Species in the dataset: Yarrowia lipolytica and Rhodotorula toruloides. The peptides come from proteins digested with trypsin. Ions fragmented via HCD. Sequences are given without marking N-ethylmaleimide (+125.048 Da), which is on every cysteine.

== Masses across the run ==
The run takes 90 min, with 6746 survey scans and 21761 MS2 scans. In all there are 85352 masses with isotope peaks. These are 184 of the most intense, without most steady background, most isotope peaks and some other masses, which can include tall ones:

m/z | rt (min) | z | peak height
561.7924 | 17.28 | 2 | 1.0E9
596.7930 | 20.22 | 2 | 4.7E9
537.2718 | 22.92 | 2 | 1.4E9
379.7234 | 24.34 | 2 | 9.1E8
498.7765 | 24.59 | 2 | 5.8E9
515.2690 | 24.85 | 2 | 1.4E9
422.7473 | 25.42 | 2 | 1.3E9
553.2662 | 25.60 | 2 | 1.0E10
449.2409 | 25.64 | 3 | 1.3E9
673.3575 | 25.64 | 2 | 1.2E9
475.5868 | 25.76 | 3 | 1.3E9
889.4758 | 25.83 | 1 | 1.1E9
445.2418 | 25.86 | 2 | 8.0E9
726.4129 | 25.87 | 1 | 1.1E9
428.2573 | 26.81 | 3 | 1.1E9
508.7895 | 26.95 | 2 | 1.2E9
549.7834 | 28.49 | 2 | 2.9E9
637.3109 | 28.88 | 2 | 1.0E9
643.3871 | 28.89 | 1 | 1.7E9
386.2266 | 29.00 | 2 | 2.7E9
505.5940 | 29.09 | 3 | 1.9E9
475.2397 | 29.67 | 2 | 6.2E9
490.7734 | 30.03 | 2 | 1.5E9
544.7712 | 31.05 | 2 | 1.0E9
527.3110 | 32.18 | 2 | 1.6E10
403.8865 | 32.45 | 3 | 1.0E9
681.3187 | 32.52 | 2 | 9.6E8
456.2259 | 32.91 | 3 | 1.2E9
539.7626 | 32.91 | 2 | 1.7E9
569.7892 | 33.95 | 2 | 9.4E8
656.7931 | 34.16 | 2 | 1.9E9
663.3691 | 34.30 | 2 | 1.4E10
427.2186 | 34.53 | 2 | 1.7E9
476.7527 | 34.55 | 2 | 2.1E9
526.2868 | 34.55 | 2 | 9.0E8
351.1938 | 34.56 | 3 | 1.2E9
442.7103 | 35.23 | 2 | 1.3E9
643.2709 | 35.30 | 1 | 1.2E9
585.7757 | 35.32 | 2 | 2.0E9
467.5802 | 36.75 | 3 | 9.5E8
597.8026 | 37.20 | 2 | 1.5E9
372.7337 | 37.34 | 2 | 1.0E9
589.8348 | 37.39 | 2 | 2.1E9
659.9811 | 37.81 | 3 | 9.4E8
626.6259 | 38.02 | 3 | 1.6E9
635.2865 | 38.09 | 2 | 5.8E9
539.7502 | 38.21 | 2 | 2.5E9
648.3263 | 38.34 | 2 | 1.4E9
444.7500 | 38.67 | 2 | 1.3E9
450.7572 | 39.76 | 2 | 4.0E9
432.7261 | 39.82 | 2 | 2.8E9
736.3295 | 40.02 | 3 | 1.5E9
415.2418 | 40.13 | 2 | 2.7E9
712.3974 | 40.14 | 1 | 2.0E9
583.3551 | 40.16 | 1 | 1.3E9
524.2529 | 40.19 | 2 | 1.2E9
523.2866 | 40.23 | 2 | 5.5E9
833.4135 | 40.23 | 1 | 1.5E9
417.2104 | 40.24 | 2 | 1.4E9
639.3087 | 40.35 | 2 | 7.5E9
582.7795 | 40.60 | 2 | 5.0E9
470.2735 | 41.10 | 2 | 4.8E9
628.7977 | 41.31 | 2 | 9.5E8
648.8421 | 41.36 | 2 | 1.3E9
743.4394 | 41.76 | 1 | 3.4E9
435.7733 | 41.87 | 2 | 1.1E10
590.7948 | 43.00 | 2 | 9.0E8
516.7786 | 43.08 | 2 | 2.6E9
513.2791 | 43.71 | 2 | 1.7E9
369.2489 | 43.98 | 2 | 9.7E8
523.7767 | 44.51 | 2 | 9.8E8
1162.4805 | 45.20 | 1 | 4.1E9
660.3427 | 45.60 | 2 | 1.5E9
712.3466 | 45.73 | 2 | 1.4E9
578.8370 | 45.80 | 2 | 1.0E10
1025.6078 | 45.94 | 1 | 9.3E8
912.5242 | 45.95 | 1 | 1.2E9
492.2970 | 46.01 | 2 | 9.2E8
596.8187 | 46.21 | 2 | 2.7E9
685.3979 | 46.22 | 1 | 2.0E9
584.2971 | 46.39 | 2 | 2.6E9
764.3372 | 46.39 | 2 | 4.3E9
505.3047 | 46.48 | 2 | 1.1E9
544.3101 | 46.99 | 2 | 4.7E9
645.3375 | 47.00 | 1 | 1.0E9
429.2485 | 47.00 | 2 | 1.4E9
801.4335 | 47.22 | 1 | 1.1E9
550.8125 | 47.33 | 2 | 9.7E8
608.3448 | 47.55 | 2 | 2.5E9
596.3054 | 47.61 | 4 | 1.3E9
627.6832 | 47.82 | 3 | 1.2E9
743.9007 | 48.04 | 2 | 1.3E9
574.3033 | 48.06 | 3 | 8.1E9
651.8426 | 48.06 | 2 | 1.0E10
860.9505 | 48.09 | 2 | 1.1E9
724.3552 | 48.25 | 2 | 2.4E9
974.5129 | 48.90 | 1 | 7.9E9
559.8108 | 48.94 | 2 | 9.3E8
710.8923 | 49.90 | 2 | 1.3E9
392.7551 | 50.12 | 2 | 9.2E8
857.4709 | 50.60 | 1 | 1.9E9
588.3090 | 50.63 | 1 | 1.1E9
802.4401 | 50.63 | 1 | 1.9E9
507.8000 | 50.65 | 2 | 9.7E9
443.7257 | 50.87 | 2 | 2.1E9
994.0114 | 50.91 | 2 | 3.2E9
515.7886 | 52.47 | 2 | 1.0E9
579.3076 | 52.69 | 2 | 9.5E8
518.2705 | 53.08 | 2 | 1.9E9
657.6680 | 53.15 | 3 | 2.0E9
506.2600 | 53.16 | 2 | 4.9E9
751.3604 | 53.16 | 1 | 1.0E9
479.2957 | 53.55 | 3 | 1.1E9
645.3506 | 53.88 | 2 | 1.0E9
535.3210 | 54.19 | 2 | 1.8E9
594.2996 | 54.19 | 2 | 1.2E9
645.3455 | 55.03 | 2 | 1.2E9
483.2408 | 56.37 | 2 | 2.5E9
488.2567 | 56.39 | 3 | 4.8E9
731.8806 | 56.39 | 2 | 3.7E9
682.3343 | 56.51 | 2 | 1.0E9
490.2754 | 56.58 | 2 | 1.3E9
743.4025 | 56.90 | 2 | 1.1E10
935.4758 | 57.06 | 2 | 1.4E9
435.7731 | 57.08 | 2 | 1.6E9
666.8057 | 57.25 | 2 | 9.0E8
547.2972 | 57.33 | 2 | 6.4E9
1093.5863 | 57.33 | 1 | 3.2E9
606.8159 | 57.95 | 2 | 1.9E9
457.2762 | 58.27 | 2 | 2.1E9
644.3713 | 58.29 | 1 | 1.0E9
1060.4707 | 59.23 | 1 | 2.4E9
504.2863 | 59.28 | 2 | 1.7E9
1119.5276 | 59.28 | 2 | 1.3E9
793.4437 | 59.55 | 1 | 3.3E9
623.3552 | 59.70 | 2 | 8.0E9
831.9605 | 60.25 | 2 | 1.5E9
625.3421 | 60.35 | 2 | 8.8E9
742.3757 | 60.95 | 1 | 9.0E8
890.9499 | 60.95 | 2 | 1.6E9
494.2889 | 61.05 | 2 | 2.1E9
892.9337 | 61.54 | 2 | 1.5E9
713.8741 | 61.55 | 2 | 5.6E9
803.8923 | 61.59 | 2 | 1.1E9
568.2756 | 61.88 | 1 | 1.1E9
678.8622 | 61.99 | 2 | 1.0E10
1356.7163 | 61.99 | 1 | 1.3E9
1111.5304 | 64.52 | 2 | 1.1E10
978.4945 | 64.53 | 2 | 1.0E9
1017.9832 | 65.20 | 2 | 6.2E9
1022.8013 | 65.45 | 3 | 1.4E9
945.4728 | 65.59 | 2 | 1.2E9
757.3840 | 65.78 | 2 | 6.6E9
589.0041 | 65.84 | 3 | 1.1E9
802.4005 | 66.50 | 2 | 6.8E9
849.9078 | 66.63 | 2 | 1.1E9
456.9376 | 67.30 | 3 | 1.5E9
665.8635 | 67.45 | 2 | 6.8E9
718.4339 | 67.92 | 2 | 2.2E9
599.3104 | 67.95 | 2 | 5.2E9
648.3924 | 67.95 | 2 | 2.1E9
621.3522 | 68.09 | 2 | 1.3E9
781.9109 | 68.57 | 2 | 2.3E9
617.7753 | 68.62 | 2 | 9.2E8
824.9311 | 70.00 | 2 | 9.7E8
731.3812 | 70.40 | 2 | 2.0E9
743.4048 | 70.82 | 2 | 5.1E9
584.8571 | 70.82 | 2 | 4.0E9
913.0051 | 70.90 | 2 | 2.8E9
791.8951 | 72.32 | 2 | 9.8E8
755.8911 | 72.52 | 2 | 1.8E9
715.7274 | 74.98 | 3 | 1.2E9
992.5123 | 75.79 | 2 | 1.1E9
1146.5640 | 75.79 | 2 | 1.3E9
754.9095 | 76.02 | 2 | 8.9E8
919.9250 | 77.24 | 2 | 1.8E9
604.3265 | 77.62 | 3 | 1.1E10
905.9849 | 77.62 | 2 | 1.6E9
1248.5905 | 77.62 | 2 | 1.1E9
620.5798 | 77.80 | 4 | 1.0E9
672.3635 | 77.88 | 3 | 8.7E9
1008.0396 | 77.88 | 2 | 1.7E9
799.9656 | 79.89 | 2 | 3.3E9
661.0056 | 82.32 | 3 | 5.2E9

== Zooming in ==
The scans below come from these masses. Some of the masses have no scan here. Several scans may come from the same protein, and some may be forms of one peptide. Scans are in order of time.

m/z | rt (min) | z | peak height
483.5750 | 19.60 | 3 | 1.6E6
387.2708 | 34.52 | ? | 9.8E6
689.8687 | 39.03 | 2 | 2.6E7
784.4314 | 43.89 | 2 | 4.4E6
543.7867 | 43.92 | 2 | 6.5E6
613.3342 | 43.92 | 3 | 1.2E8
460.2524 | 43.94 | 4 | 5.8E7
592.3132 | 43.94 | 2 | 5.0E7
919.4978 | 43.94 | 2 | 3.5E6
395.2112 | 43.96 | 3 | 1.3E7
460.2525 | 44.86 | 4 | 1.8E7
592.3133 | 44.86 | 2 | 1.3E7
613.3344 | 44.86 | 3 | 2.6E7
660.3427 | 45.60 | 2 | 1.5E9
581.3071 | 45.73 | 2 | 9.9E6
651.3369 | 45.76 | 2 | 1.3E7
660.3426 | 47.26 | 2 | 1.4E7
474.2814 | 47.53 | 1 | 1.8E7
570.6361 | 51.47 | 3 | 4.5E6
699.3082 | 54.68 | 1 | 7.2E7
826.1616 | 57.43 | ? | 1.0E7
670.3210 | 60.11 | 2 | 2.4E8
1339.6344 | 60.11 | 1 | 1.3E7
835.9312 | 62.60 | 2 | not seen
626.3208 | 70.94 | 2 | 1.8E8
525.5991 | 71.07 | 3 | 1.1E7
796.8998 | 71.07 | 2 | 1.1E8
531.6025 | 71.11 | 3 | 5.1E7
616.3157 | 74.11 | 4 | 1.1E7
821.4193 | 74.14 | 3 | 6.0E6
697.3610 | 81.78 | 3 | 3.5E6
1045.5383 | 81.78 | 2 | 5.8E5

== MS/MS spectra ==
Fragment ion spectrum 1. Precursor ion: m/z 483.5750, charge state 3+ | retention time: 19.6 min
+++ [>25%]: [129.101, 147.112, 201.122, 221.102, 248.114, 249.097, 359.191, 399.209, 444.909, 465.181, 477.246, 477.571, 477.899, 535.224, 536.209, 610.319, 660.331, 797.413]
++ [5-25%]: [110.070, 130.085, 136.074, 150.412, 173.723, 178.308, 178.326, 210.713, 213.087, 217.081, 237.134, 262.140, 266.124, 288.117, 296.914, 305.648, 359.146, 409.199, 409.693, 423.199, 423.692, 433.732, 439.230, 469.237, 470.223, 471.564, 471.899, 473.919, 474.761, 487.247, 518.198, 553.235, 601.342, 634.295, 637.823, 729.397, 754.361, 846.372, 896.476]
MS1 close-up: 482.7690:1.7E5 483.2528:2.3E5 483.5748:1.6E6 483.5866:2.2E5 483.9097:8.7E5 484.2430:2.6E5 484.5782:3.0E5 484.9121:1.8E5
Annotated peaks: none made
Best match: unidentified

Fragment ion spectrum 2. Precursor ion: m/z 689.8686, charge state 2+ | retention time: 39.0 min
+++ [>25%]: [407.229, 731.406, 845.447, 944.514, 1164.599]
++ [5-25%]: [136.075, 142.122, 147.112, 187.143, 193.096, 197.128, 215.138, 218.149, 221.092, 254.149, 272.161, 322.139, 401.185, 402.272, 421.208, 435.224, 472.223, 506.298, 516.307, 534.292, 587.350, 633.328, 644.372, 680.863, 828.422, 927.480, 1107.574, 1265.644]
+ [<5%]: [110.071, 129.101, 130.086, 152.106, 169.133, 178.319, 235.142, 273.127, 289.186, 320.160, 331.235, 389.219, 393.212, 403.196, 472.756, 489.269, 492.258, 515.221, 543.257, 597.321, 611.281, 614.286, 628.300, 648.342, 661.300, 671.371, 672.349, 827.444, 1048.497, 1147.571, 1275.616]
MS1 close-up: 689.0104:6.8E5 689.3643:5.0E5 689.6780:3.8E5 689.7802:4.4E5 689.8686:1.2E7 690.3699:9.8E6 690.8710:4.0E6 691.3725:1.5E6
Annotated peaks:
| m/z | ion |
|---|---|
| 147.11 | y1 |
| 218.15 | y2 |
| 331.24 | y3 |
| 402.27 | y4 |
| 516.31 | y5 |
| 587.35 | y6 |
| 644.37 | y7 |
| 731.41 | y8 |
| 845.45 | y9 |
| 944.51 | y10 |
| 472.76 | y10++ |
| 1107.57 | y11 |
| 1164.60 | y12 |
| 1265.64 | y13 |
| 633.33 | y13++ |
| 215.14 | b2 |
| 272.16 | b3 |
| 435.22 | b4 |
| 534.29 | b5 |
| 648.34 | b6 |
| 1048.50 | b11 |
| 129.10 | y1-H2O |
| 130.09 | y1-NH3 |
| 827.44 | y9-H2O |
| 828.42 | y9-NH3 |
| 927.48 | y10-NH3 |
| 1147.57 | y12-NH3 |
| 197.13 | b2-H2O |
| 254.15 | b3-H2O |
| 187.14 | a2 |
| 407.23 | a4 |
| 506.30 | a5 |
| 680.86 | p-H2O++ |
| 193.10 | GY-CO internal |
| 221.09 | GY internal |
| 320.16 | GYV internal |
| 322.14 | TGY internal |
| 421.21 | TGYV internal |
| 136.08 | imm(Y) |
Best match: LTGYVNSGANAIAK [99%]
From: Sulfate adenylyltransferase (MET3, A0A061AY81)

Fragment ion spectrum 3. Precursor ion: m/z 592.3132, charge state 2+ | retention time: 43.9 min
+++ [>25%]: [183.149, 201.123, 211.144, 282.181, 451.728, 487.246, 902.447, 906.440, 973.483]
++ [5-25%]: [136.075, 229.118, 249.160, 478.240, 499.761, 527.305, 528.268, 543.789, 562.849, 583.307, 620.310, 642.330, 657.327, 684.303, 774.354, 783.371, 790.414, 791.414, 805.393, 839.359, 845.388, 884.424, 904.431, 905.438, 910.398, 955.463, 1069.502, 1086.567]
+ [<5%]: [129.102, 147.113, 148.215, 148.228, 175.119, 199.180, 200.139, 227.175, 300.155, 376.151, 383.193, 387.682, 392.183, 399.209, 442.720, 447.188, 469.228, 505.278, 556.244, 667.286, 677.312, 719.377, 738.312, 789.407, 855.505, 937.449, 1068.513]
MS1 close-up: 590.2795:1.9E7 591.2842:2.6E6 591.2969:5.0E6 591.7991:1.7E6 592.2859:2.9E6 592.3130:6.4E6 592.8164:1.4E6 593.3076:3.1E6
Annotated peaks:
| m/z | ion |
|---|---|
| 147.11 | y1 |
| 527.31 | y4 |
| 642.33 | y5 |
| 805.39 | y6 |
| 902.45 | y7 |
| 451.73 | y7++ |
| 973.48 | y8 |
| 487.25 | y8++ |
| 1086.57 | y9 |
| 543.79 | y9++ |
| 211.14 | b2 |
| 282.18 | b3 |
| 657.33 | b6 |
| 129.10 | y1-H2O |
| 442.72 | y7-H2O++ |
| 478.24 | y8-H2O++ |
| 183.15 | a2 |
| 583.31 | p-H2O++ |
| 376.15 | PYD internal |
| 447.19 | APYD internal |
| 136.08 | imm(Y) |
Best match: PIAPYDHSRK [99%]
From: Sulfate adenylyltransferase (MET3, A0A061AY81)

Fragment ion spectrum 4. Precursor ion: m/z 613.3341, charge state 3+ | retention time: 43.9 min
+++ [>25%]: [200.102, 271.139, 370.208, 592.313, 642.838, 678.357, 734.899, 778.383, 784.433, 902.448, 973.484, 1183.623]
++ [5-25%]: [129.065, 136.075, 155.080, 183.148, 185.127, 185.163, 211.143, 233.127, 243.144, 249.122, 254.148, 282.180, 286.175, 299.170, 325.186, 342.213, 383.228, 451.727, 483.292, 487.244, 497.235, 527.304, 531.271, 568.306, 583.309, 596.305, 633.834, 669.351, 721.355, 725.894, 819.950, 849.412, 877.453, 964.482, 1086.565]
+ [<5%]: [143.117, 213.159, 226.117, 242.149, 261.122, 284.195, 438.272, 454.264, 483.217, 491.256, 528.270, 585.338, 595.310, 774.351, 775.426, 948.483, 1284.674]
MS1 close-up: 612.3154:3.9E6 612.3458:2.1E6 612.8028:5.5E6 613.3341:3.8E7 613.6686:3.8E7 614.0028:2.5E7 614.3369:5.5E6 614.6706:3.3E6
Compared with scan 3, this peptide measures about 654.37 Da heavier. The two peak together, so the shorter may have broken off the longer in the ion source. The peaks in common include scan 3's y4, y7, y7++, y8, y8++ and y9.
Annotated peaks:
| m/z | ion |
|---|---|
| 527.30 | y4 |
| 902.45 | y7 |
| 451.73 | y7++ |
| 973.48 | y8 |
| 487.24 | y8++ |
| 1086.57 | y9 |
| 1183.62 | y10 |
| 592.31 | y10++ |
| 1284.67 | y11 |
| 642.84 | y11++ |
| 678.36 | y12++ |
| 734.90 | y13++ |
| 784.43 | y14++ |
| 819.95 | y15++ |
| 129.07 | b2 |
| 200.10 | b3 |
| 271.14 | b4 |
| 370.21 | b5 |
| 483.29 | b6 |
| 583.31 | y10-H2O++ |
| 633.83 | y11-H2O++ |
| 669.35 | y12-H2O++ |
| 725.89 | y13-H2O++ |
| 775.43 | y14-H2O++ |
| 243.14 | a4 |
| 342.21 | a5 |
| 183.15 | PI-CO internal |
| 185.13 | IA internal |
| 185.16 | VI-CO internal |
| 211.14 | PI internal |
| 213.16 | VI internal |
| 242.15 | AAV internal |
| 282.18 | PIA internal |
| 284.20 | AVI internal |
| 286.18 | IAT internal |
| 299.17 | GAAV internal |
| 383.23 | IATP internal |
| 136.08 | imm(Y) |
Best match: AGAAVIATPIAPYDHSRK [99%]
From: Sulfate adenylyltransferase (MET3, A0A061AY81)
Apparently also in the isolation window: YPSVWTTQSR, 2+, precursor 612.80. Ions: b2 261.12, y4 491.26, y6 778.38, y7 877.45, y8 964.48

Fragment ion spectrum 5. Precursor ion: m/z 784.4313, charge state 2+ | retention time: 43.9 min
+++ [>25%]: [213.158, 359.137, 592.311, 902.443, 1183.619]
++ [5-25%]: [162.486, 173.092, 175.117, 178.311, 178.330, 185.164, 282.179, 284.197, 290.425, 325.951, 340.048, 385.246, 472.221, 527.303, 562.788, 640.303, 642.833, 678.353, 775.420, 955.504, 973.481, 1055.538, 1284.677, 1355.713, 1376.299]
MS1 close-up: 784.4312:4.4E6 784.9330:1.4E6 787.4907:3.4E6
Against scan 4, this peptide measures about 270.13 Da lighter. The two peak together, so the shorter may have broken off the longer in the ion source. The peaks in common include scan 4's y4, y7, y8, y10, y10++, y11, y11++ and y12++. Moved by the same mass: scan 4's b6 to 213.16 (b2 here).
Annotated peaks:
| m/z | ion |
|---|---|
| 527.30 | y4 |
| 902.44 | y7 |
| 973.48 | y8 |
| 1183.62 | y10 |
| 592.31 | y10++ |
| 1284.68 | y11 |
| 642.83 | y11++ |
| 1355.71 | y12 |
| 678.35 | y12++ |
| 213.16 | b2 |
| 284.20 | b3 |
| 385.25 | b4 |
| 185.16 | a2 |
| 775.42 | p-H2O++ |
| 173.09 | AT internal |
| 282.18 | PIA internal |
Best match: VIATPIAPYDHSRK [90%]
From: Sulfate adenylyltransferase (MET3, A0A061AY81)

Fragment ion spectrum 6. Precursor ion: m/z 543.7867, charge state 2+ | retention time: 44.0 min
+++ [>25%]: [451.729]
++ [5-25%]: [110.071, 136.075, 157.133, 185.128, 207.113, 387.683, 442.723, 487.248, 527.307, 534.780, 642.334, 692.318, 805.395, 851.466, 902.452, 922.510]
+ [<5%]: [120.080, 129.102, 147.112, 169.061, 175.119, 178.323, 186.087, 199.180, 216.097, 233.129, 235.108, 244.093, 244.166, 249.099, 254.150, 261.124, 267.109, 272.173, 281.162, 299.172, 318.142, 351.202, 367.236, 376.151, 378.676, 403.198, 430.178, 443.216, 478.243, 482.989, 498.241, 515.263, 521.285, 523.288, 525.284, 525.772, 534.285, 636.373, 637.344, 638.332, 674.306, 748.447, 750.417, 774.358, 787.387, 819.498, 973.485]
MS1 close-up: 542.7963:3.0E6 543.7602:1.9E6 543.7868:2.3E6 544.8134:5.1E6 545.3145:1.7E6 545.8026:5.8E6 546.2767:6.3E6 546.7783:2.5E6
Against scan 3, this peptide measures about 97.05 Da lighter. The two peak together, so the shorter may have broken off the longer in the ion source. Shared peaks include that scan's y1, y4, y5, y6, y7, y7++, y8 and y8++. Shifted by that mass: scan 3's b3 to 185.13 (b2 here).
Annotated peaks:
| m/z | ion |
|---|---|
| 147.11 | y1 |
| 527.31 | y4 |
| 642.33 | y5 |
| 805.40 | y6 |
| 403.20 | y6++ |
| 902.45 | y7 |
| 451.73 | y7++ |
| 973.49 | y8 |
| 487.25 | y8++ |
| 185.13 | b2 |
| 129.10 | y1-H2O |
| 787.39 | y6-H2O |
| 442.72 | y7-H2O++ |
| 443.22 | y7-NH3++ |
| 478.24 | y8-H2O++ |
| 157.13 | a2 |
| 534.78 | p-H2O++ |
| 233.13 | PY-CO internal |
| 261.12 | PY internal |
| 376.15 | PYD internal |
| 110.07 | imm(H) |
| 136.08 | imm(Y) |
Best match: IAPYDHSRK [99%]
From: Sulfate adenylyltransferase (MET3, A0A061AY81)

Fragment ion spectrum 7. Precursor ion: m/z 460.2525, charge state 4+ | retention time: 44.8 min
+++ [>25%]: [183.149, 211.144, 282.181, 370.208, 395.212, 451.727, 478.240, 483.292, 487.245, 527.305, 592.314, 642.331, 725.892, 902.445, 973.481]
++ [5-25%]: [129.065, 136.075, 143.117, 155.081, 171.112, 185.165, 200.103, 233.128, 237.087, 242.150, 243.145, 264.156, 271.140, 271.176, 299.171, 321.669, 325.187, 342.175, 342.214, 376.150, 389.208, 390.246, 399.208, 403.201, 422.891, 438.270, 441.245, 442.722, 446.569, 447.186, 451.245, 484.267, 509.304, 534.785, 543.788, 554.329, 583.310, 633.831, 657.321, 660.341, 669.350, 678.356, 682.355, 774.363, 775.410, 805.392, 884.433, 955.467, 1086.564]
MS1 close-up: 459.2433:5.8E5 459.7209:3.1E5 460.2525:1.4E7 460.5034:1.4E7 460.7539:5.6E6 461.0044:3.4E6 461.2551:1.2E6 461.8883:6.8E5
Same neutral mass as scan 4, at another charge. Recurring here: that scan's y4, y7, y7++, y8, y8++, y9, y10++ and y12++.
Annotated peaks:
| m/z | ion |
|---|---|
| 390.25 | y3 |
| 527.31 | y4 |
| 264.16 | y4++ |
| 642.33 | y5 |
| 321.67 | y5++ |
| 805.39 | y6 |
| 403.20 | y6++ |
| 902.45 | y7 |
| 451.73 | y7++ |
| 973.48 | y8 |
| 487.25 | y8++ |
| 1086.56 | y9 |
| 543.79 | y9++ |
| 592.31 | y10++ |
| 395.21 | y10+++ |
| 678.36 | y12++ |
| 129.07 | b2 |
| 200.10 | b3 |
| 271.14 | b4 |
| 370.21 | b5 |
| 483.29 | b6 |
| 554.33 | b7 |
| 884.43 | y7-H2O |
| 442.72 | y7-H2O++ |
| 955.47 | y8-H2O |
| 478.24 | y8-H2O++ |
| 534.79 | y9-H2O++ |
| 583.31 | y10-H2O++ |
| 633.83 | y11-H2O++ |
| 669.35 | y12-H2O++ |
| 725.89 | y13-H2O++ |
| 243.15 | a4 |
| 342.21 | a5 |
| 143.12 | AV-CO internal |
| 171.11 | AV internal |
| 183.15 | PI-CO internal |
| 211.14 | PI internal |
| 242.15 | AAV internal |
| 282.18 | PIA internal |
| 299.17 | GAAV internal |
| 376.15 | PYD internal |
| 447.19 | APYD internal |
| 657.32 | PIAPYD internal |
| 136.08 | imm(Y) |
Best match: AGAAVIATPIAPYDHSRK [99%]
From: Sulfate adenylyltransferase (MET3, A0A061AY81)

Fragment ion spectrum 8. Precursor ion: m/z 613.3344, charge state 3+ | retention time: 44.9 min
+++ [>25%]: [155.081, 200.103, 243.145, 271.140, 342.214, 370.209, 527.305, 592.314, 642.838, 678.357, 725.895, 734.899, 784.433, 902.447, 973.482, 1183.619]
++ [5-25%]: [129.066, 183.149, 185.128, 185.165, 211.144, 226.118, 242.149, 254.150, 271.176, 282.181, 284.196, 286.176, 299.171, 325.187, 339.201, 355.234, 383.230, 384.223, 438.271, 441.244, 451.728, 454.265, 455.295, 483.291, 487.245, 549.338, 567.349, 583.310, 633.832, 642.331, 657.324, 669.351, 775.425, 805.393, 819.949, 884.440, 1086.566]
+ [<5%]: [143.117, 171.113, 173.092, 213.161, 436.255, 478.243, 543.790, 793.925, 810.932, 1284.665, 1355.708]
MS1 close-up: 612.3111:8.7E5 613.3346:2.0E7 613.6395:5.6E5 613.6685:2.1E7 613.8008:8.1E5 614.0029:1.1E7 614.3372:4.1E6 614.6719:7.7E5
The same neutral mass as scan 7, at another charge and at about the same time. The peaks in common include that scan's y7, y7++, y8, y8++, y9, y9++, y10++ and y12++.
Annotated peaks:
| m/z | ion |
|---|---|
| 527.31 | y4 |
| 642.33 | y5 |
| 805.39 | y6 |
| 902.45 | y7 |
| 451.73 | y7++ |
| 973.48 | y8 |
| 487.25 | y8++ |
| 1086.57 | y9 |
| 543.79 | y9++ |
| 1183.62 | y10 |
| 592.31 | y10++ |
| 1284.67 | y11 |
| 642.84 | y11++ |
| 1355.71 | y12 |
| 678.36 | y12++ |
| 734.90 | y13++ |
| 784.43 | y14++ |
| 819.95 | y15++ |
| 129.07 | b2 |
| 200.10 | b3 |
| 271.14 | b4 |
| 370.21 | b5 |
| 483.29 | b6 |
| 884.44 | y7-H2O |
| 478.24 | y8-H2O++ |
| 583.31 | y10-H2O++ |
| 633.83 | y11-H2O++ |
| 669.35 | y12-H2O++ |
| 725.90 | y13-H2O++ |
| 775.43 | y14-H2O++ |
| 243.15 | a4 |
| 342.21 | a5 |
| 455.30 | a6 |
| 143.12 | AV-CO internal |
| 155.08 | AT-H2O internal |
| 171.11 | AV internal |
| 173.09 | AT internal |
| 183.15 | PI-CO internal |
| 185.13 | IA internal |
| 185.17 | VI-CO internal |
| 211.14 | PI internal |
| 213.16 | VI internal |
| 242.15 | AAV internal |
| 282.18 | PIA internal |
| 284.20 | AVI internal |
| 286.18 | IAT internal |
| 299.17 | GAAV internal |
| 355.23 | AAVI internal |
| 383.23 | IATP internal |
| 657.32 | PIAPYD internal |
Best match: AGAAVIATPIAPYDHSRK [99%]
From: Sulfate adenylyltransferase (MET3, A0A061AY81)

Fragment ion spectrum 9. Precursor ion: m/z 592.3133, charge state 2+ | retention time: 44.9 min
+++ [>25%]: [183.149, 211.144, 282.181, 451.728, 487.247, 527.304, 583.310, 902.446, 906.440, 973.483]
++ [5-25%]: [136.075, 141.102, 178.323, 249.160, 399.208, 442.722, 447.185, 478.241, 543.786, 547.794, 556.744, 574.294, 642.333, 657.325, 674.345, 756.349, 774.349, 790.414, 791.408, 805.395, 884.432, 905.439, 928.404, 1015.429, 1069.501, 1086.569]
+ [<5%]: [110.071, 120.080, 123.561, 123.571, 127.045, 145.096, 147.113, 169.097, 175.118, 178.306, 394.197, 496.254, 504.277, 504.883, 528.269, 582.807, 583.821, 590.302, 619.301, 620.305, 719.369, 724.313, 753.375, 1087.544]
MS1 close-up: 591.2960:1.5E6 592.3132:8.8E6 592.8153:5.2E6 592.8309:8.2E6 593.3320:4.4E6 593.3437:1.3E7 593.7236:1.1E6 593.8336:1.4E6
Same precursor as scan 3. Shared peaks include scan 3's y5, y6, y7, y7++, y8, y8++, y9 and y9++.
Annotated peaks:
| m/z | ion |
|---|---|
| 147.11 | y1 |
| 527.30 | y4 |
| 642.33 | y5 |
| 805.40 | y6 |
| 902.45 | y7 |
| 451.73 | y7++ |
| 973.48 | y8 |
| 487.25 | y8++ |
| 1086.57 | y9 |
| 543.79 | y9++ |
| 211.14 | b2 |
| 282.18 | b3 |
| 657.33 | b6 |
| 394.20 | y6-H2O++ |
| 884.43 | y7-H2O |
| 442.72 | y7-H2O++ |
| 478.24 | y8-H2O++ |
| 183.15 | a2 |
| 583.31 | p-H2O++ |
| 141.10 | AP-CO internal |
| 169.10 | AP internal |
| 447.19 | APYD internal |
| 110.07 | imm(H) |
| 136.08 | imm(Y) |
Best match: PIAPYDHSRK [99%]
From: Sulfate adenylyltransferase (MET3, A0A061AY81)

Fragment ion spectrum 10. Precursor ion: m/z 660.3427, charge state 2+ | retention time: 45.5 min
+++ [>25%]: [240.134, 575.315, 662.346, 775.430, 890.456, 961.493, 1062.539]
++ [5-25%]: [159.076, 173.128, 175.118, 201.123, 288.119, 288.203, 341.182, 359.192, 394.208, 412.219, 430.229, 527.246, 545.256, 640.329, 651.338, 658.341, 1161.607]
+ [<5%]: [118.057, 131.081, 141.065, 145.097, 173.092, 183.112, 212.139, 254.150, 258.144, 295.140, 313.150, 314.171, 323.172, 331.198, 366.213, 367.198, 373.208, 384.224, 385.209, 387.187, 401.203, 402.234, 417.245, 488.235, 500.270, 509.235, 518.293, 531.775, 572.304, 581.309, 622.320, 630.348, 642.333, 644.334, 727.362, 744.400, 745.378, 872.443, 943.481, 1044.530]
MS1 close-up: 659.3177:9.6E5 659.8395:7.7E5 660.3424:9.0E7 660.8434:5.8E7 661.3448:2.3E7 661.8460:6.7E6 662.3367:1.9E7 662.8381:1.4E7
Annotated peaks:
| m/z | ion |
|---|---|
| 175.12 | y1 |
| 288.20 | y2 |
| 417.25 | y3 |
| 518.29 | y4 |
| 575.32 | y5 |
| 662.35 | y6 |
| 775.43 | y7 |
| 890.46 | y8 |
| 961.49 | y9 |
| 1062.54 | y10 |
| 531.78 | y10++ |
| 1161.61 | y11 |
| 581.31 | y11++ |
| 159.08 | b2 |
| 258.14 | b3 |
| 359.19 | b4 |
| 430.23 | b5 |
| 545.26 | b6 |
| 658.34 | b7 |
| 745.38 | b8 |
| 644.33 | y6-H2O |
| 872.44 | y8-H2O |
| 943.48 | y9-H2O |
| 1044.53 | y10-H2O |
| 572.30 | y11-H2O++ |
| 141.07 | b2-H2O |
| 240.13 | b3-H2O |
| 341.18 | b4-H2O |
| 412.22 | b5-H2O |
| 527.25 | b6-H2O |
| 640.33 | b7-H2O |
| 727.36 | b8-H2O |
| 131.08 | a2 |
| 331.20 | a4 |
| 402.23 | a5 |
| 630.35 | a7 |
| 651.34 | p-H2O++ |
| 145.10 | TA-CO internal |
| 173.09 | TA internal |
| 173.13 | TV-CO internal |
| 183.11 | TV-H2O internal |
| 201.12 | TV internal |
| 288.12 | TAD internal |
| 373.21 | TVTA internal |
| 387.19 | VTAD internal |
| 401.20 | TADI internal |
Best match: GTVTADISGTELR [99%]
From: Sulfate adenylyltransferase (MET3, A0A061AY81)

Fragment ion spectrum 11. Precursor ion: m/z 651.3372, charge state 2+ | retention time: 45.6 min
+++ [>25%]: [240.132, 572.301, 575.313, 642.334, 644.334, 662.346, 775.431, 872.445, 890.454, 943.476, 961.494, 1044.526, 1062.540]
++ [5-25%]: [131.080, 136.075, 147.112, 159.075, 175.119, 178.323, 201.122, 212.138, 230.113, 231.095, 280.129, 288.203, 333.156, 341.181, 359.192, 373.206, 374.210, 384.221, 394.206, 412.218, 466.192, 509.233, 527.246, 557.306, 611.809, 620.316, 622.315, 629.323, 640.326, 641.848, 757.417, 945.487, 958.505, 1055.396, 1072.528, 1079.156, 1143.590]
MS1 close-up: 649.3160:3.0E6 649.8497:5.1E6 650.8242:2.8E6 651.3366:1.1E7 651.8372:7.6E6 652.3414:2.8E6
Annotated peaks:
| m/z | ion |
|---|---|
| 175.12 | y1 |
| 288.20 | y2 |
| 575.31 | y5 |
| 662.35 | y6 |
| 775.43 | y7 |
| 890.45 | y8 |
| 961.49 | y9 |
| 1044.53 | y10 |
| 1143.59 | y11 |
| 572.30 | y11++ |
| 159.08 | b2 |
| 341.18 | b4 |
| 412.22 | b5 |
| 527.25 | b6 |
| 640.33 | b7 |
| 557.31 | y5-H2O |
| 644.33 | y6-H2O |
| 757.42 | y7-H2O |
| 872.45 | y8-H2O |
| 943.48 | y9-H2O |
| 240.13 | b3-H2O |
| 394.21 | b5-H2O |
| 509.23 | b6-H2O |
| 622.32 | b7-H2O |
| 131.08 | a2 |
| 384.22 | a5 |
| 642.33 | p-H2O++ |
| 201.12 | TV internal |
| 231.10 | TE internal |
| 359.19 | ISGT internal |
Best match: GTVT[Dehydrated]ADISGTELR [45%]; or GTVTAD[Dehydrated]ISGTELR [35%]
From: Sulfate adenylyltransferase (MET3, A0A061AY81), if the peptide is right

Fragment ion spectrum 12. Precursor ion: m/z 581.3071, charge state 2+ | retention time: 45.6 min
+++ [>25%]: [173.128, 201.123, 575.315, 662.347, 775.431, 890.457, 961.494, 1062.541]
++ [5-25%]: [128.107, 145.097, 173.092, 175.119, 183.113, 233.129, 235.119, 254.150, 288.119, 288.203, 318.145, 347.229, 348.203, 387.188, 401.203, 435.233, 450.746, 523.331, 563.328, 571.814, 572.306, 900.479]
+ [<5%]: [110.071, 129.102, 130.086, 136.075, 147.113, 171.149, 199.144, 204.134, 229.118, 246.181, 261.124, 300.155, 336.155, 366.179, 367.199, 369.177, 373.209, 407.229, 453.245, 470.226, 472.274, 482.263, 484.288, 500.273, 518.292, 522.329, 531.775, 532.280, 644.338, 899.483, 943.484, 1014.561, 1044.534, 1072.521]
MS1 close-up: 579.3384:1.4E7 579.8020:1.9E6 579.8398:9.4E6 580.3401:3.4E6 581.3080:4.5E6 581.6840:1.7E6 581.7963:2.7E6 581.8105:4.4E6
Against scan 10, the neutral mass is about 158.07 Da lighter. The peaks in common include scan 10's y4, y5, y6, y7, y8, y9, y10 and y10++. Shifted by that mass: scan 10's b4 to 201.12 (b2 here), b6 to 387.19 (b4 here), b7 to 500.27 (b5 here).
Annotated peaks:
| m/z | ion |
|---|---|
| 175.12 | y1 |
| 288.20 | y2 |
| 518.29 | y4 |
| 575.32 | y5 |
| 662.35 | y6 |
| 775.43 | y7 |
| 890.46 | y8 |
| 961.49 | y9 |
| 1062.54 | y10 |
| 531.78 | y10++ |
| 201.12 | b2 |
| 387.19 | b4 |
| 500.27 | b5 |
| 943.48 | y9-H2O |
| 1044.53 | y10-H2O |
| 183.11 | b2-H2O |
| 254.15 | b3-H2O |
| 369.18 | b4-H2O |
| 482.26 | b5-H2O |
| 173.13 | a2 |
| 472.27 | a5 |
| 572.31 | p-H2O++ |
| 145.10 | TA-CO internal |
| 173.09 | TA internal |
| 229.12 | DI internal |
| 288.12 | TAD internal |
| 300.16 | ADI internal |
| 401.20 | TADI internal |
Best match: VTADISGTELR [99%]
From: Sulfate adenylyltransferase (MET3, A0A061AY81)

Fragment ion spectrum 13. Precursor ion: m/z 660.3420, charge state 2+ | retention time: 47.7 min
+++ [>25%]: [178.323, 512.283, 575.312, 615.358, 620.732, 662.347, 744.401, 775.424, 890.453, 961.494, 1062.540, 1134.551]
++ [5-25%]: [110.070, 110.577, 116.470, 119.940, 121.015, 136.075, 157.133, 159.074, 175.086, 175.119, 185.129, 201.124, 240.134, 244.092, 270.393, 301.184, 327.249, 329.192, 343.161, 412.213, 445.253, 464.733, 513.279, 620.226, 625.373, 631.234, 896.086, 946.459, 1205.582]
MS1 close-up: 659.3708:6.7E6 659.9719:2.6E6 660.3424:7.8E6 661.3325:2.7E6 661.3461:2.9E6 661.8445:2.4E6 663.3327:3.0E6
Same precursor as scan 10, but 2 min later. Recurring here: scan 10's b2, y1, y5, y6, y7, y8, y9 and y10.
Annotated peaks:
| m/z | ion |
|---|---|
| 175.12 | y1 |
| 575.31 | y5 |
| 662.35 | y6 |
| 775.42 | y7 |
| 890.45 | y8 |
| 961.49 | y9 |
| 1062.54 | y10 |
| 159.07 | b2 |
| 240.13 | b3-H2O |
| 412.21 | b5-H2O |
| 201.12 | TV internal |
Best match: GTVTADISGTELR [99%]
From: Sulfate adenylyltransferase (MET3, A0A061AY81)

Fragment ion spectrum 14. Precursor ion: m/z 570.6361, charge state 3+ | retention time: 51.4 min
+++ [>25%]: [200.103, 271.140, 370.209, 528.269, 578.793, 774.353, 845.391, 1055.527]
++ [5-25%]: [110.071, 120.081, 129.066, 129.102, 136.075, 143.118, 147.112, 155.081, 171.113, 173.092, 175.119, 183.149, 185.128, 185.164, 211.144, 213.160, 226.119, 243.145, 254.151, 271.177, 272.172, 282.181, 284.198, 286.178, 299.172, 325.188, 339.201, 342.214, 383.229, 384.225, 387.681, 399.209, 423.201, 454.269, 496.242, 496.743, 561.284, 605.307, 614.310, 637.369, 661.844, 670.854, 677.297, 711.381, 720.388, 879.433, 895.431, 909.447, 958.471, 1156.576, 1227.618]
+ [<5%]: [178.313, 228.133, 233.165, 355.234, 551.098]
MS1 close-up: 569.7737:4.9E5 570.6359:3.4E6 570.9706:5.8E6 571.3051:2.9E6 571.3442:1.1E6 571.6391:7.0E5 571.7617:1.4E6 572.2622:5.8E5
Against scan 4, this peptide measures about 128.09 Da lighter. The peaks in common include scan 4's b2, b3, b4 and b5. Moved by the same mass, divided by the ion's charge: scan 4's y4 to 399.21 (y3 here), y7 to 774.35 (y6 here), y7++ to 387.68 (y6++ here), y8 to 845.39 (y7 here), y8++ to 423.20 (y7++ here).
Annotated peaks:
| m/z | ion |
|---|---|
| 175.12 | y1 |
| 399.21 | y3 |
| 677.30 | y5 |
| 774.35 | y6 |
| 387.68 | y6++ |
| 845.39 | y7 |
| 423.20 | y7++ |
| 958.47 | y8 |
| 1055.53 | y9 |
| 528.27 | y9++ |
| 1156.58 | y10 |
| 578.79 | y10++ |
| 1227.62 | y11 |
| 614.31 | y11++ |
| 670.85 | y12++ |
| 720.39 | y13++ |
| 129.07 | b2 |
| 200.10 | b3 |
| 271.14 | b4 |
| 370.21 | b5 |
| 605.31 | y11-H2O++ |
| 661.84 | y12-H2O++ |
| 711.38 | y13-H2O++ |
| 637.37 | b8-H2O |
| 243.15 | a4 |
| 342.21 | a5 |
| 143.12 | AV-CO internal |
| 155.08 | AT-H2O internal |
| 171.11 | AV internal |
| 173.09 | AT internal |
| 183.15 | PI-CO internal |
| 185.13 | IA internal |
| 185.16 | VI-CO internal |
| 211.14 | PI internal |
| 213.16 | VI internal |
| 282.18 | PIA internal |
| 284.20 | AVI internal |
| 286.18 | IAT internal |
| 299.17 | GAAV internal |
| 355.23 | AAVI internal |
| 383.23 | IATP internal |
| 110.07 | imm(H) |
| 136.08 | imm(Y) |
Best match: AGAAVIATPIAPYDHSR [99%]
From: Sulfate adenylyltransferase (MET3, A0A061AY81)

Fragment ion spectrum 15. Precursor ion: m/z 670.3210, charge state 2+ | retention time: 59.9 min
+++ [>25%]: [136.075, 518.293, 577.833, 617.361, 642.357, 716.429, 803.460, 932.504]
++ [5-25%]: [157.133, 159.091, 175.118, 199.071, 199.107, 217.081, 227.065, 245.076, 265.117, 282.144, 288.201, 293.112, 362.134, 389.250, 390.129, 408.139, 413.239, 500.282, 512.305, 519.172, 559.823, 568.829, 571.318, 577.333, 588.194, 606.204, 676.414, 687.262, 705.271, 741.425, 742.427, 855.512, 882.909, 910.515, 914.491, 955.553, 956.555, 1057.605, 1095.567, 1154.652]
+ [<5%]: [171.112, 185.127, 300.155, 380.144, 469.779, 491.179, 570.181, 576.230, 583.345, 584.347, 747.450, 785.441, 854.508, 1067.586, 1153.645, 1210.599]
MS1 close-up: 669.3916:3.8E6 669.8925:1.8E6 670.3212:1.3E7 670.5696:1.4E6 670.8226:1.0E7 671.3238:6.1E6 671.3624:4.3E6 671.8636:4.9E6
Annotated peaks:
| m/z | ion |
|---|---|
| 175.12 | y1 |
| 288.20 | y2 |
| 389.25 | y3 |
| 518.29 | y4 |
| 617.36 | y5 |
| 716.43 | y6 |
| 803.46 | y7 |
| 932.50 | y8 |
| 1095.57 | y9 |
| 1210.60 | y10 |
| 245.08 | b2 |
| 408.14 | b3 |
| 500.28 | y4-H2O |
| 914.49 | y8-H2O |
| 227.07 | b2-H2O |
| 390.13 | b3-H2O |
| 519.17 | b4-H2O |
| 606.20 | b5-H2O |
| 705.27 | b6-H2O |
| 217.08 | a2 |
| 380.14 | a3 |
| 265.12 | YE-CO internal |
| 293.11 | YE internal |
| 136.08 | imm(Y) |
Best match: EDYESVVETLR [99%]
From: Sulfate adenylyltransferase (MET3, A0A061AY81)

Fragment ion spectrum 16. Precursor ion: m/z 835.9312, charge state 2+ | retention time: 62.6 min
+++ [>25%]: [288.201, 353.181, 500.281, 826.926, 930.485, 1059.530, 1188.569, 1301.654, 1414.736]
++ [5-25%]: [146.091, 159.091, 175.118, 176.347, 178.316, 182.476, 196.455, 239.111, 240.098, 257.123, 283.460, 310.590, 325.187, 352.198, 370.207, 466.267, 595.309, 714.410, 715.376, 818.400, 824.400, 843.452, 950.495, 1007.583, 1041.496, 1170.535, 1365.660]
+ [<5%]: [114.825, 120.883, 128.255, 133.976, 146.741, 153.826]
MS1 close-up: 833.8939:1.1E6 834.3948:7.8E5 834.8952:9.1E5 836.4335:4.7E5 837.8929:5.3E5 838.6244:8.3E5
Annotated peaks:
| m/z | ion |
|---|---|
| 175.12 | y1 |
| 288.20 | y2 |
| 500.28 | y4 |
| 714.41 | y6 |
| 843.45 | y7 |
| 930.49 | y8 |
| 1059.53 | y9 |
| 1188.57 | y10 |
| 1301.65 | y11 |
| 1414.74 | y12 |
| 257.12 | b2 |
| 370.21 | b3 |
| 239.11 | b2-H2O |
| 240.10 | b2-NH3 |
| 352.20 | b3-H2O |
| 353.18 | b3-NH3 |
| 466.27 | b4-NH3 |
| 595.31 | b5-NH3 |
| 826.93 | p-H2O++ |
Best match: QQLIQ[Deamidated]ESETLPDIR [99%]
From: Sulfate adenylyltransferase (MET3, A0A061AY81)

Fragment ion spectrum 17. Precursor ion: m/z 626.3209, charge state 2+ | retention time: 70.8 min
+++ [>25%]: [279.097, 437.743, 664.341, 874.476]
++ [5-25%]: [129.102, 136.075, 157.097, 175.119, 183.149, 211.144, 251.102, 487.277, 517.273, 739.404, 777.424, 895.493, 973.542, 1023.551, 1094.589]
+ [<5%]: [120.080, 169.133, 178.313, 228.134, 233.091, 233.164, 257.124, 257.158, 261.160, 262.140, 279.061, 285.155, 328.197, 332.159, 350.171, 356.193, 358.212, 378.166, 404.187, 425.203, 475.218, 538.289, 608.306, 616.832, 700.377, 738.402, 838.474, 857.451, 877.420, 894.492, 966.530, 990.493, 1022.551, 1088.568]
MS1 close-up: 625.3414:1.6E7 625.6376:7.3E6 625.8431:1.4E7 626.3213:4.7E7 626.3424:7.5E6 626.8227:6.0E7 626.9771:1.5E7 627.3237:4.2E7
Annotated peaks:
| m/z | ion |
|---|---|
| 175.12 | y1 |
| 404.19 | y3 |
| 517.27 | y4 |
| 664.34 | y5 |
| 777.42 | y6 |
| 874.48 | y7 |
| 437.74 | y7++ |
| 973.54 | y8 |
| 487.28 | y8++ |
| 1088.57 | y9 |
| 279.10 | b2 |
| 378.17 | b3 |
| 475.22 | b4 |
| 857.45 | y7-NH3 |
| 251.10 | a2 |
| 350.17 | a3 |
| 183.15 | PL-CO internal |
| 211.14 | PL internal |
| 233.16 | LF-CO internal |
| 261.16 | LF internal |
| 358.21 | PLF internal |
| 120.08 | imm(F) |
| 136.08 | imm(Y) |
Best match: YDVPLFINDR [99%]
From: Thiamine biosynthetic bifunctional enzyme Thi4 (AAT19DRAFT_16213, A0A2T0A648)
Apparently also in the isolation window: GVAGAGVLSLYDK, 2+, precursor 625.34. Ions: b2 157.10, b3 228.13, y2 262.14, b4 285.16, b5 356.19, y3 425.20, y4 538.29, y6 738.40, y8 894.49, y10 1022.55

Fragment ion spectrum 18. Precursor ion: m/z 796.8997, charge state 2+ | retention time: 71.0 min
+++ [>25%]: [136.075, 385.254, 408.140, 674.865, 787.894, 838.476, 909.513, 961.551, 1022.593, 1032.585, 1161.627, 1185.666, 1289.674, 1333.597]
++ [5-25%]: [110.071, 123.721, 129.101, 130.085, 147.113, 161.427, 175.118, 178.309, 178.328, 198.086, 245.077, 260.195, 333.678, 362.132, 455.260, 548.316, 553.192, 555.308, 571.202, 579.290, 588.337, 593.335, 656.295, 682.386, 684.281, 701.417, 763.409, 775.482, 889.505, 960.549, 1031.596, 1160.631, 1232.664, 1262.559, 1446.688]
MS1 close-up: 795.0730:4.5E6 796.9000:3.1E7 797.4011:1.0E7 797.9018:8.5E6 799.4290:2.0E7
Annotated peaks:
| m/z | ion |
|---|---|
| 147.11 | y1 |
| 260.20 | y2 |
| 588.34 | y5 |
| 701.42 | y6 |
| 838.48 | y7 |
| 909.51 | y8 |
| 455.26 | y8++ |
| 1022.59 | y9 |
| 1185.67 | y10 |
| 593.34 | y10++ |
| 674.87 | y11++ |
| 245.08 | b2 |
| 408.14 | b3 |
| 571.20 | b4 |
| 684.28 | b5 |
| 1262.56 | b10 |
| 1333.60 | b11 |
| 1446.69 | b12 |
| 129.10 | y1-H2O |
| 130.09 | y1-NH3 |
| 553.19 | b4-H2O |
| 656.30 | a5 |
| 787.89 | p-H2O++ |
| 110.07 | imm(H) |
| 136.08 | imm(Y) |
Best match: EDYYLAHLEQALK [99%]
From: Thiamine biosynthetic bifunctional enzyme Thi4 (AAT19DRAFT_16213, A0A2T0A648)

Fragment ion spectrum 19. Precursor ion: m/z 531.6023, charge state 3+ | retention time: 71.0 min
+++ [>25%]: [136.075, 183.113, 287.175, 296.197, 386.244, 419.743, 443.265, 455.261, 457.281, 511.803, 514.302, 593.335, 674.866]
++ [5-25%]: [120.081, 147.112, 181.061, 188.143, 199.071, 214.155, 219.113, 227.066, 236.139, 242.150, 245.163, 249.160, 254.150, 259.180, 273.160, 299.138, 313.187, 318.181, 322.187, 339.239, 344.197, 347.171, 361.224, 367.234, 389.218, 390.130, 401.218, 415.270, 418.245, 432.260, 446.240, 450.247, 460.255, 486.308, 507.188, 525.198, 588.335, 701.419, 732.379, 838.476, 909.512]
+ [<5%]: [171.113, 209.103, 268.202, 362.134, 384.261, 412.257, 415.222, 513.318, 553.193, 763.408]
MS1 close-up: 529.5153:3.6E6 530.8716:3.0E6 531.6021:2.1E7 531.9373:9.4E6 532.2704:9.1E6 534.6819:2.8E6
The same neutral mass as scan 18, in a different charge state and at about the same time. The peaks in common include that scan's y1, y5, y6, y7, y8, y8++, y10++ and y11++.
Annotated peaks:
| m/z | ion |
|---|---|
| 147.11 | y1 |
| 588.34 | y5 |
| 701.42 | y6 |
| 838.48 | y7 |
| 419.74 | y7++ |
| 909.51 | y8 |
| 455.26 | y8++ |
| 511.80 | y9++ |
| 593.34 | y10++ |
| 674.87 | y11++ |
| 450.25 | y11+++ |
| 732.38 | y12++ |
| 227.07 | b2-H2O |
| 390.13 | b3-H2O |
| 553.19 | b4-H2O |
| 313.19 | QAL internal |
| 322.19 | LAH internal |
| 136.08 | imm(Y) |
Best match: EDYYLAHLEQALK [99%]
From: Thiamine biosynthetic bifunctional enzyme Thi4 (AAT19DRAFT_16213, A0A2T0A648)

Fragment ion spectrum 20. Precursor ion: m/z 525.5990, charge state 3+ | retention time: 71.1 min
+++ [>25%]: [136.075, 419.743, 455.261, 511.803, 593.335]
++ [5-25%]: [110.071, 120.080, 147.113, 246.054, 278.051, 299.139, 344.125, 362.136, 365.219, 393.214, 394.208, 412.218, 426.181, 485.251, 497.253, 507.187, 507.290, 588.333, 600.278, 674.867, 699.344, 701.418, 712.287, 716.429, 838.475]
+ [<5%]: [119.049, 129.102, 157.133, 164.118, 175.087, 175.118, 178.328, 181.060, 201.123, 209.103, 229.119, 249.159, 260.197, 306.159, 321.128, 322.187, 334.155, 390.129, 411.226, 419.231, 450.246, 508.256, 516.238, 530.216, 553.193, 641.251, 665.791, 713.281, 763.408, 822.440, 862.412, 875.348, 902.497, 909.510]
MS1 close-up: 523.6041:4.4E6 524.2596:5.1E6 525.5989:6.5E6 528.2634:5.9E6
Relative to scan 18, this peptide measures about 18.01 Da lighter. Recurring here: scan 18's y2, y5, y6, y7, y8, y8++, y10++ and y11++. Moved by the same mass: scan 18's b3 to 390.13, b4 to 553.19.
Annotated peaks:
| m/z | ion |
|---|---|
| 147.11 | y1 |
| 260.20 | y2 |
| 588.33 | y5 |
| 701.42 | y6 |
| 838.48 | y7 |
| 419.74 | y7++ |
| 909.51 | y8 |
| 455.26 | y8++ |
| 511.80 | y9++ |
| 593.34 | y10++ |
| 674.87 | y11++ |
| 450.25 | y11+++ |
| 390.13 | b3 |
| 553.19 | b4 |
| 129.10 | y1-H2O |
| 411.23 | y7-NH3++ |
| 362.14 | a3 |
| 209.10 | AH internal |
| 322.19 | LAH internal |
| 485.25 | YLAH internal |
| 110.07 | imm(H) |
| 136.08 | imm(Y) |
Best match: [Glu->pyro-Glu]-EDYYLAHLEQALK [75%]
From: Thiamine biosynthetic bifunctional enzyme Thi4 (AAT19DRAFT_16213, A0A2T0A648), if the peptide is right

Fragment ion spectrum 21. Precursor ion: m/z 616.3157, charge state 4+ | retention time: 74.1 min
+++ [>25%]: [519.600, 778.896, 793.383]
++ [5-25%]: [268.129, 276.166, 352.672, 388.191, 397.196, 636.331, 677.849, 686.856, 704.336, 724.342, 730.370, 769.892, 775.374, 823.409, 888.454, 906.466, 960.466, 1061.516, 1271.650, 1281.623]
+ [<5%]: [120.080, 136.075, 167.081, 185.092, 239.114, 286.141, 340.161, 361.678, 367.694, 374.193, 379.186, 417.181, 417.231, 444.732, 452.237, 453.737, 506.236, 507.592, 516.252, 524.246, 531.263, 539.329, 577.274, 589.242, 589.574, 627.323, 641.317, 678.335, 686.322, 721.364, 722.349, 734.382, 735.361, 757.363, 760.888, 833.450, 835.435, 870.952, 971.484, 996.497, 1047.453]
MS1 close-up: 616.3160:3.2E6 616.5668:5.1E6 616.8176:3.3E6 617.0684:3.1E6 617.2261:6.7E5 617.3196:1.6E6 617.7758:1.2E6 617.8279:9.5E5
Annotated peaks:
| m/z | ion |
|---|---|
| 276.17 | y2 |
| 577.27 | y4 |
| 724.34 | y5 |
| 823.41 | y6 |
| 960.47 | y7 |
| 1061.52 | y8 |
| 531.26 | y8++ |
| 1271.65 | y10 |
| 636.33 | y10++ |
| 686.86 | y11++ |
| 730.37 | y12++ |
| 778.90 | y13++ |
| 519.60 | y13+++ |
| 835.44 | y14++ |
| 870.95 | y15++ |
| 239.11 | b2 |
| 340.16 | b3 |
| 524.25 | b5 |
| 722.35 | b7 |
| 361.68 | b7++ |
| 793.38 | b8 |
| 397.20 | b8++ |
| 906.47 | b9 |
| 453.74 | b9++ |
| 627.32 | y10-H2O++ |
| 677.85 | y11-H2O++ |
| 678.34 | y11-NH3++ |
| 721.36 | y12-H2O++ |
| 769.89 | y13-H2O++ |
| 506.24 | b5-H2O |
| 704.34 | b7-H2O |
| 352.67 | b7-H2O++ |
| 775.37 | b8-H2O |
| 388.19 | b8-H2O++ |
| 888.45 | b9-H2O |
| 444.73 | b9-H2O++ |
| 167.08 | PS-H2O internal |
| 185.09 | PS internal |
| 268.13 | TPS-H2O internal |
| 286.14 | TPS internal |
| 120.08 | imm(F) |
Best match: THTPSPTALPSTPLTHVFWDTR [99%]
From: Putative Metallo-beta-lactamase domain protein (FGENESH: predicted gene_4.51, A0A0K3C9J1)

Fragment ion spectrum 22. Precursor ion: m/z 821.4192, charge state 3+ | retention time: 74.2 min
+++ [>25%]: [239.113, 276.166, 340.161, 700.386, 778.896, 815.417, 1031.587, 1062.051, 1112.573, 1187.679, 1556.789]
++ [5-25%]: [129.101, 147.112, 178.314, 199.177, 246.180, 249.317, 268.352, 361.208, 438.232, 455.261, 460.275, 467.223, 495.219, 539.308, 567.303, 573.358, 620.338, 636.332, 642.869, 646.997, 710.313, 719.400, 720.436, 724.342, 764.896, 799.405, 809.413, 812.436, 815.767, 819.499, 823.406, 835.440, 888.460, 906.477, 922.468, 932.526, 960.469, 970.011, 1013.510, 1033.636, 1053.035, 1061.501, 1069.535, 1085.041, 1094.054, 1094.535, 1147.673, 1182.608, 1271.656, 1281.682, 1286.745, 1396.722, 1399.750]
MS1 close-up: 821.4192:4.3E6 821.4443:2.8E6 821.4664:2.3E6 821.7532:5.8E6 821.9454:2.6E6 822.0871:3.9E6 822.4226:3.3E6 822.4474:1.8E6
Same neutral mass as scan 21, in a different charge state and at about the same time. Recurring here: scan 21's y5, y6, y7, y8, y10, y10++, y13++ and y14++.
Annotated peaks:
| m/z | ion |
|---|---|
| 276.17 | y2 |
| 724.34 | y5 |
| 823.41 | y6 |
| 960.47 | y7 |
| 1061.50 | y8 |
| 1271.66 | y10 |
| 636.33 | y10++ |
| 1556.79 | y13 |
| 778.90 | y13++ |
| 835.44 | y14++ |
| 970.01 | y17++ |
| 1013.51 | y18++ |
| 1062.05 | y19++ |
| 1112.57 | y20++ |
| 239.11 | b2 |
| 340.16 | b3 |
| 906.48 | b9 |
| 1094.05 | b20++ |
| 1053.04 | y19-H2O++ |
| 888.46 | b9-H2O |
| 1085.04 | b20-H2O++ |
| 815.42 | p-H2O+++ |
Best match: THTPSPTALPSTPLTHVFWDTR [99%]
From: Putative Metallo-beta-lactamase domain protein (FGENESH: predicted gene_4.51, A0A0K3C9J1)

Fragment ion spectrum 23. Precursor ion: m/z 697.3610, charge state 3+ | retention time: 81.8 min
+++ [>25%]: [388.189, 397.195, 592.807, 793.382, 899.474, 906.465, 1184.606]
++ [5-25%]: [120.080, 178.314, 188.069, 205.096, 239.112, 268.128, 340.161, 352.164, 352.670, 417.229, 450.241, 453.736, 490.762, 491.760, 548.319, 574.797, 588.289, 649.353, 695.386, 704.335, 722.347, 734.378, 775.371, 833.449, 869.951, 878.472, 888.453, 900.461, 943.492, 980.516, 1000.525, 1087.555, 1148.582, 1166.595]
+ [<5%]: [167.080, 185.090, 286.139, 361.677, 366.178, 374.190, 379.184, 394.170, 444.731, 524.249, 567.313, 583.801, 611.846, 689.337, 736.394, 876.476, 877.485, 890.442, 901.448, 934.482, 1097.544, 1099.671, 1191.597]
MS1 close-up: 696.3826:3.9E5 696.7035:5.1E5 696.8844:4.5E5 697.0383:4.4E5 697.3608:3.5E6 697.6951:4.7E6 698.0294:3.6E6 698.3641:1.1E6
Relative to scan 21, this peptide measures about 372.17 Da lighter. Recurring here: scan 21's b3, b5, b7, b7++, b8, b8++, b9 and b9++. Moved by the same mass: that scan's y4 to 205.10 (y1 here), y5 to 352.16 (y2 here), y7 to 588.29 (y4 here), y8 to 689.34 (y5 here), y10 to 899.47 (y7 here).
Annotated peaks:
| m/z | ion |
|---|---|
| 205.10 | y1 |
| 352.16 | y2 |
| 588.29 | y4 |
| 689.34 | y5 |
| 899.47 | y7 |
| 450.24 | y7++ |
| 1000.53 | y8 |
| 1087.56 | y9 |
| 1184.61 | y10 |
| 592.81 | y10++ |
| 649.35 | y11++ |
| 239.11 | b2 |
| 340.16 | b3 |
| 524.25 | b5 |
| 722.35 | b7 |
| 361.68 | b7++ |
| 793.38 | b8 |
| 397.20 | b8++ |
| 906.47 | b9 |
| 453.74 | b9++ |
| 1191.60 | b12 |
| 869.95 | b17++ |
| 943.49 | b18++ |
| 491.76 | y8-H2O++ |
| 1166.60 | y10-H2O |
| 583.80 | y10-H2O++ |
| 704.34 | b7-H2O |
| 352.67 | b7-H2O++ |
| 775.37 | b8-H2O |
| 388.19 | b8-H2O++ |
| 888.45 | b9-H2O |
| 444.73 | b9-H2O++ |
| 934.48 | b18-H2O++ |
| 878.47 | a9 |
| 167.08 | PS-H2O internal |
| 185.09 | PS internal |
| 268.13 | TPS-H2O internal |
| 286.14 | TPS internal |
| 548.32 | PLTHV internal |
| 567.31 | PSPTAL internal |
| 695.39 | PLTHVF internal |
| 120.08 | imm(F) |
Best match: THTPSPTALPSTPLTHVFW [99%]
From: Putative Metallo-beta-lactamase domain protein (FGENESH: predicted gene_4.51, A0A0K3C9J1)

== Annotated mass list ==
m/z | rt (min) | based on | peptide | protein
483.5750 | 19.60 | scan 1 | not assigned | -
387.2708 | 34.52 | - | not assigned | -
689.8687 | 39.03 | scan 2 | LTGYVNSGANAIAK | MET3
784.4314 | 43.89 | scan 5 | VIATPIAPYDHSRK | MET3
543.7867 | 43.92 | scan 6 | IAPYDHSRK | MET3
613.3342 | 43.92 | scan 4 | AGAAVIATPIAPYDHSRK | MET3
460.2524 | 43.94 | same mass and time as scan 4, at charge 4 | AGAAVIATPIAPYDHSRK | MET3
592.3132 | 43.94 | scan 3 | PIAPYDHSRK | MET3
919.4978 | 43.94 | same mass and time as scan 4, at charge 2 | AGAAVIATPIAPYDHSRK | MET3
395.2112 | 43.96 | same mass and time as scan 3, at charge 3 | PIAPYDHSRK | MET3
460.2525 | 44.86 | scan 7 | AGAAVIATPIAPYDHSRK | MET3
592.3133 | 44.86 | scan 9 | PIAPYDHSRK | MET3
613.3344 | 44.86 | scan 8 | AGAAVIATPIAPYDHSRK | MET3
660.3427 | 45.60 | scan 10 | GTVTADISGTELR | MET3
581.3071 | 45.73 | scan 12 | VTADISGTELR | MET3
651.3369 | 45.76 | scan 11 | GTVT[Dehydrated]ADISGTELR (only a guess) | MET3, if the peptide is right
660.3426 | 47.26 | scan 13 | GTVTADISGTELR | MET3
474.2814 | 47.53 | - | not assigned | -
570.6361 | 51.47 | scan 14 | AGAAVIATPIAPYDHSR | MET3
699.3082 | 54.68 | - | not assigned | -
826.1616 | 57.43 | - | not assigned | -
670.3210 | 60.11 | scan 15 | EDYESVVETLR | MET3
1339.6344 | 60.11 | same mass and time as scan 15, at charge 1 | EDYESVVETLR | MET3
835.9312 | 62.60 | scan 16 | QQLIQ[Deamidated]ESETLPDIR | MET3
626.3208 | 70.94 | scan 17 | YDVPLFINDR | Thiamine biosynthetic bifunctional enzyme Thi4 (A0A2T0A648)
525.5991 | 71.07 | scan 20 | [Glu->pyro-Glu]-EDYYLAHLEQALK (uncertain) | Thiamine biosynthetic bifunctional enzyme Thi4 (A0A2T0A648), if the peptide is right
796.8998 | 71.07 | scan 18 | EDYYLAHLEQALK | Thiamine biosynthetic bifunctional enzyme Thi4 (A0A2T0A648)
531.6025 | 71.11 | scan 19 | EDYYLAHLEQALK | Thiamine biosynthetic bifunctional enzyme Thi4 (A0A2T0A648)
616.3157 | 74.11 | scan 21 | THTPSPTALPSTPLTHVFWDTR | Putative Metallo-beta-lactamase domain protein (A0A0K3C9J1)
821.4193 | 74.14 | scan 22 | THTPSPTALPSTPLTHVFWDTR | Putative Metallo-beta-lactamase domain protein (A0A0K3C9J1)
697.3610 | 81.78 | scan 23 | THTPSPTALPSTPLTHVFW | Putative Metallo-beta-lactamase domain protein (A0A0K3C9J1)
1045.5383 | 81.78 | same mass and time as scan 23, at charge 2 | THTPSPTALPSTPLTHVFW | Putative Metallo-beta-lactamase domain protein (A0A0K3C9J1)

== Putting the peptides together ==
- Scans 2, 3, 4, 5, 6, 7, 8, 9, 10, 12, 13, 14, 15 and 16: 10 peptides of Sulfate adenylyltransferase (MET3, A0A061AY81). These scans cover residues 22-35, 62-72, 352-364, 402-415 and 469-486 of its 579 residues. Scan 11 may belong here too.
- Scans 17, 18 and 19: 2 peptides of Thiamine biosynthetic bifunctional enzyme Thi4 (AAT19DRAFT_16213, A0A2T0A648). These scans cover residues 27-39 and 71-80 of its 550 residues. Scan 20 may belong here too.
- Scans 21, 22 and 23: 2 peptides of Putative Metallo-beta-lactamase domain protein (FGENESH: predicted gene_4.51, A0A0K3C9J1). These scans cover residues 25-46 of its 329 residues.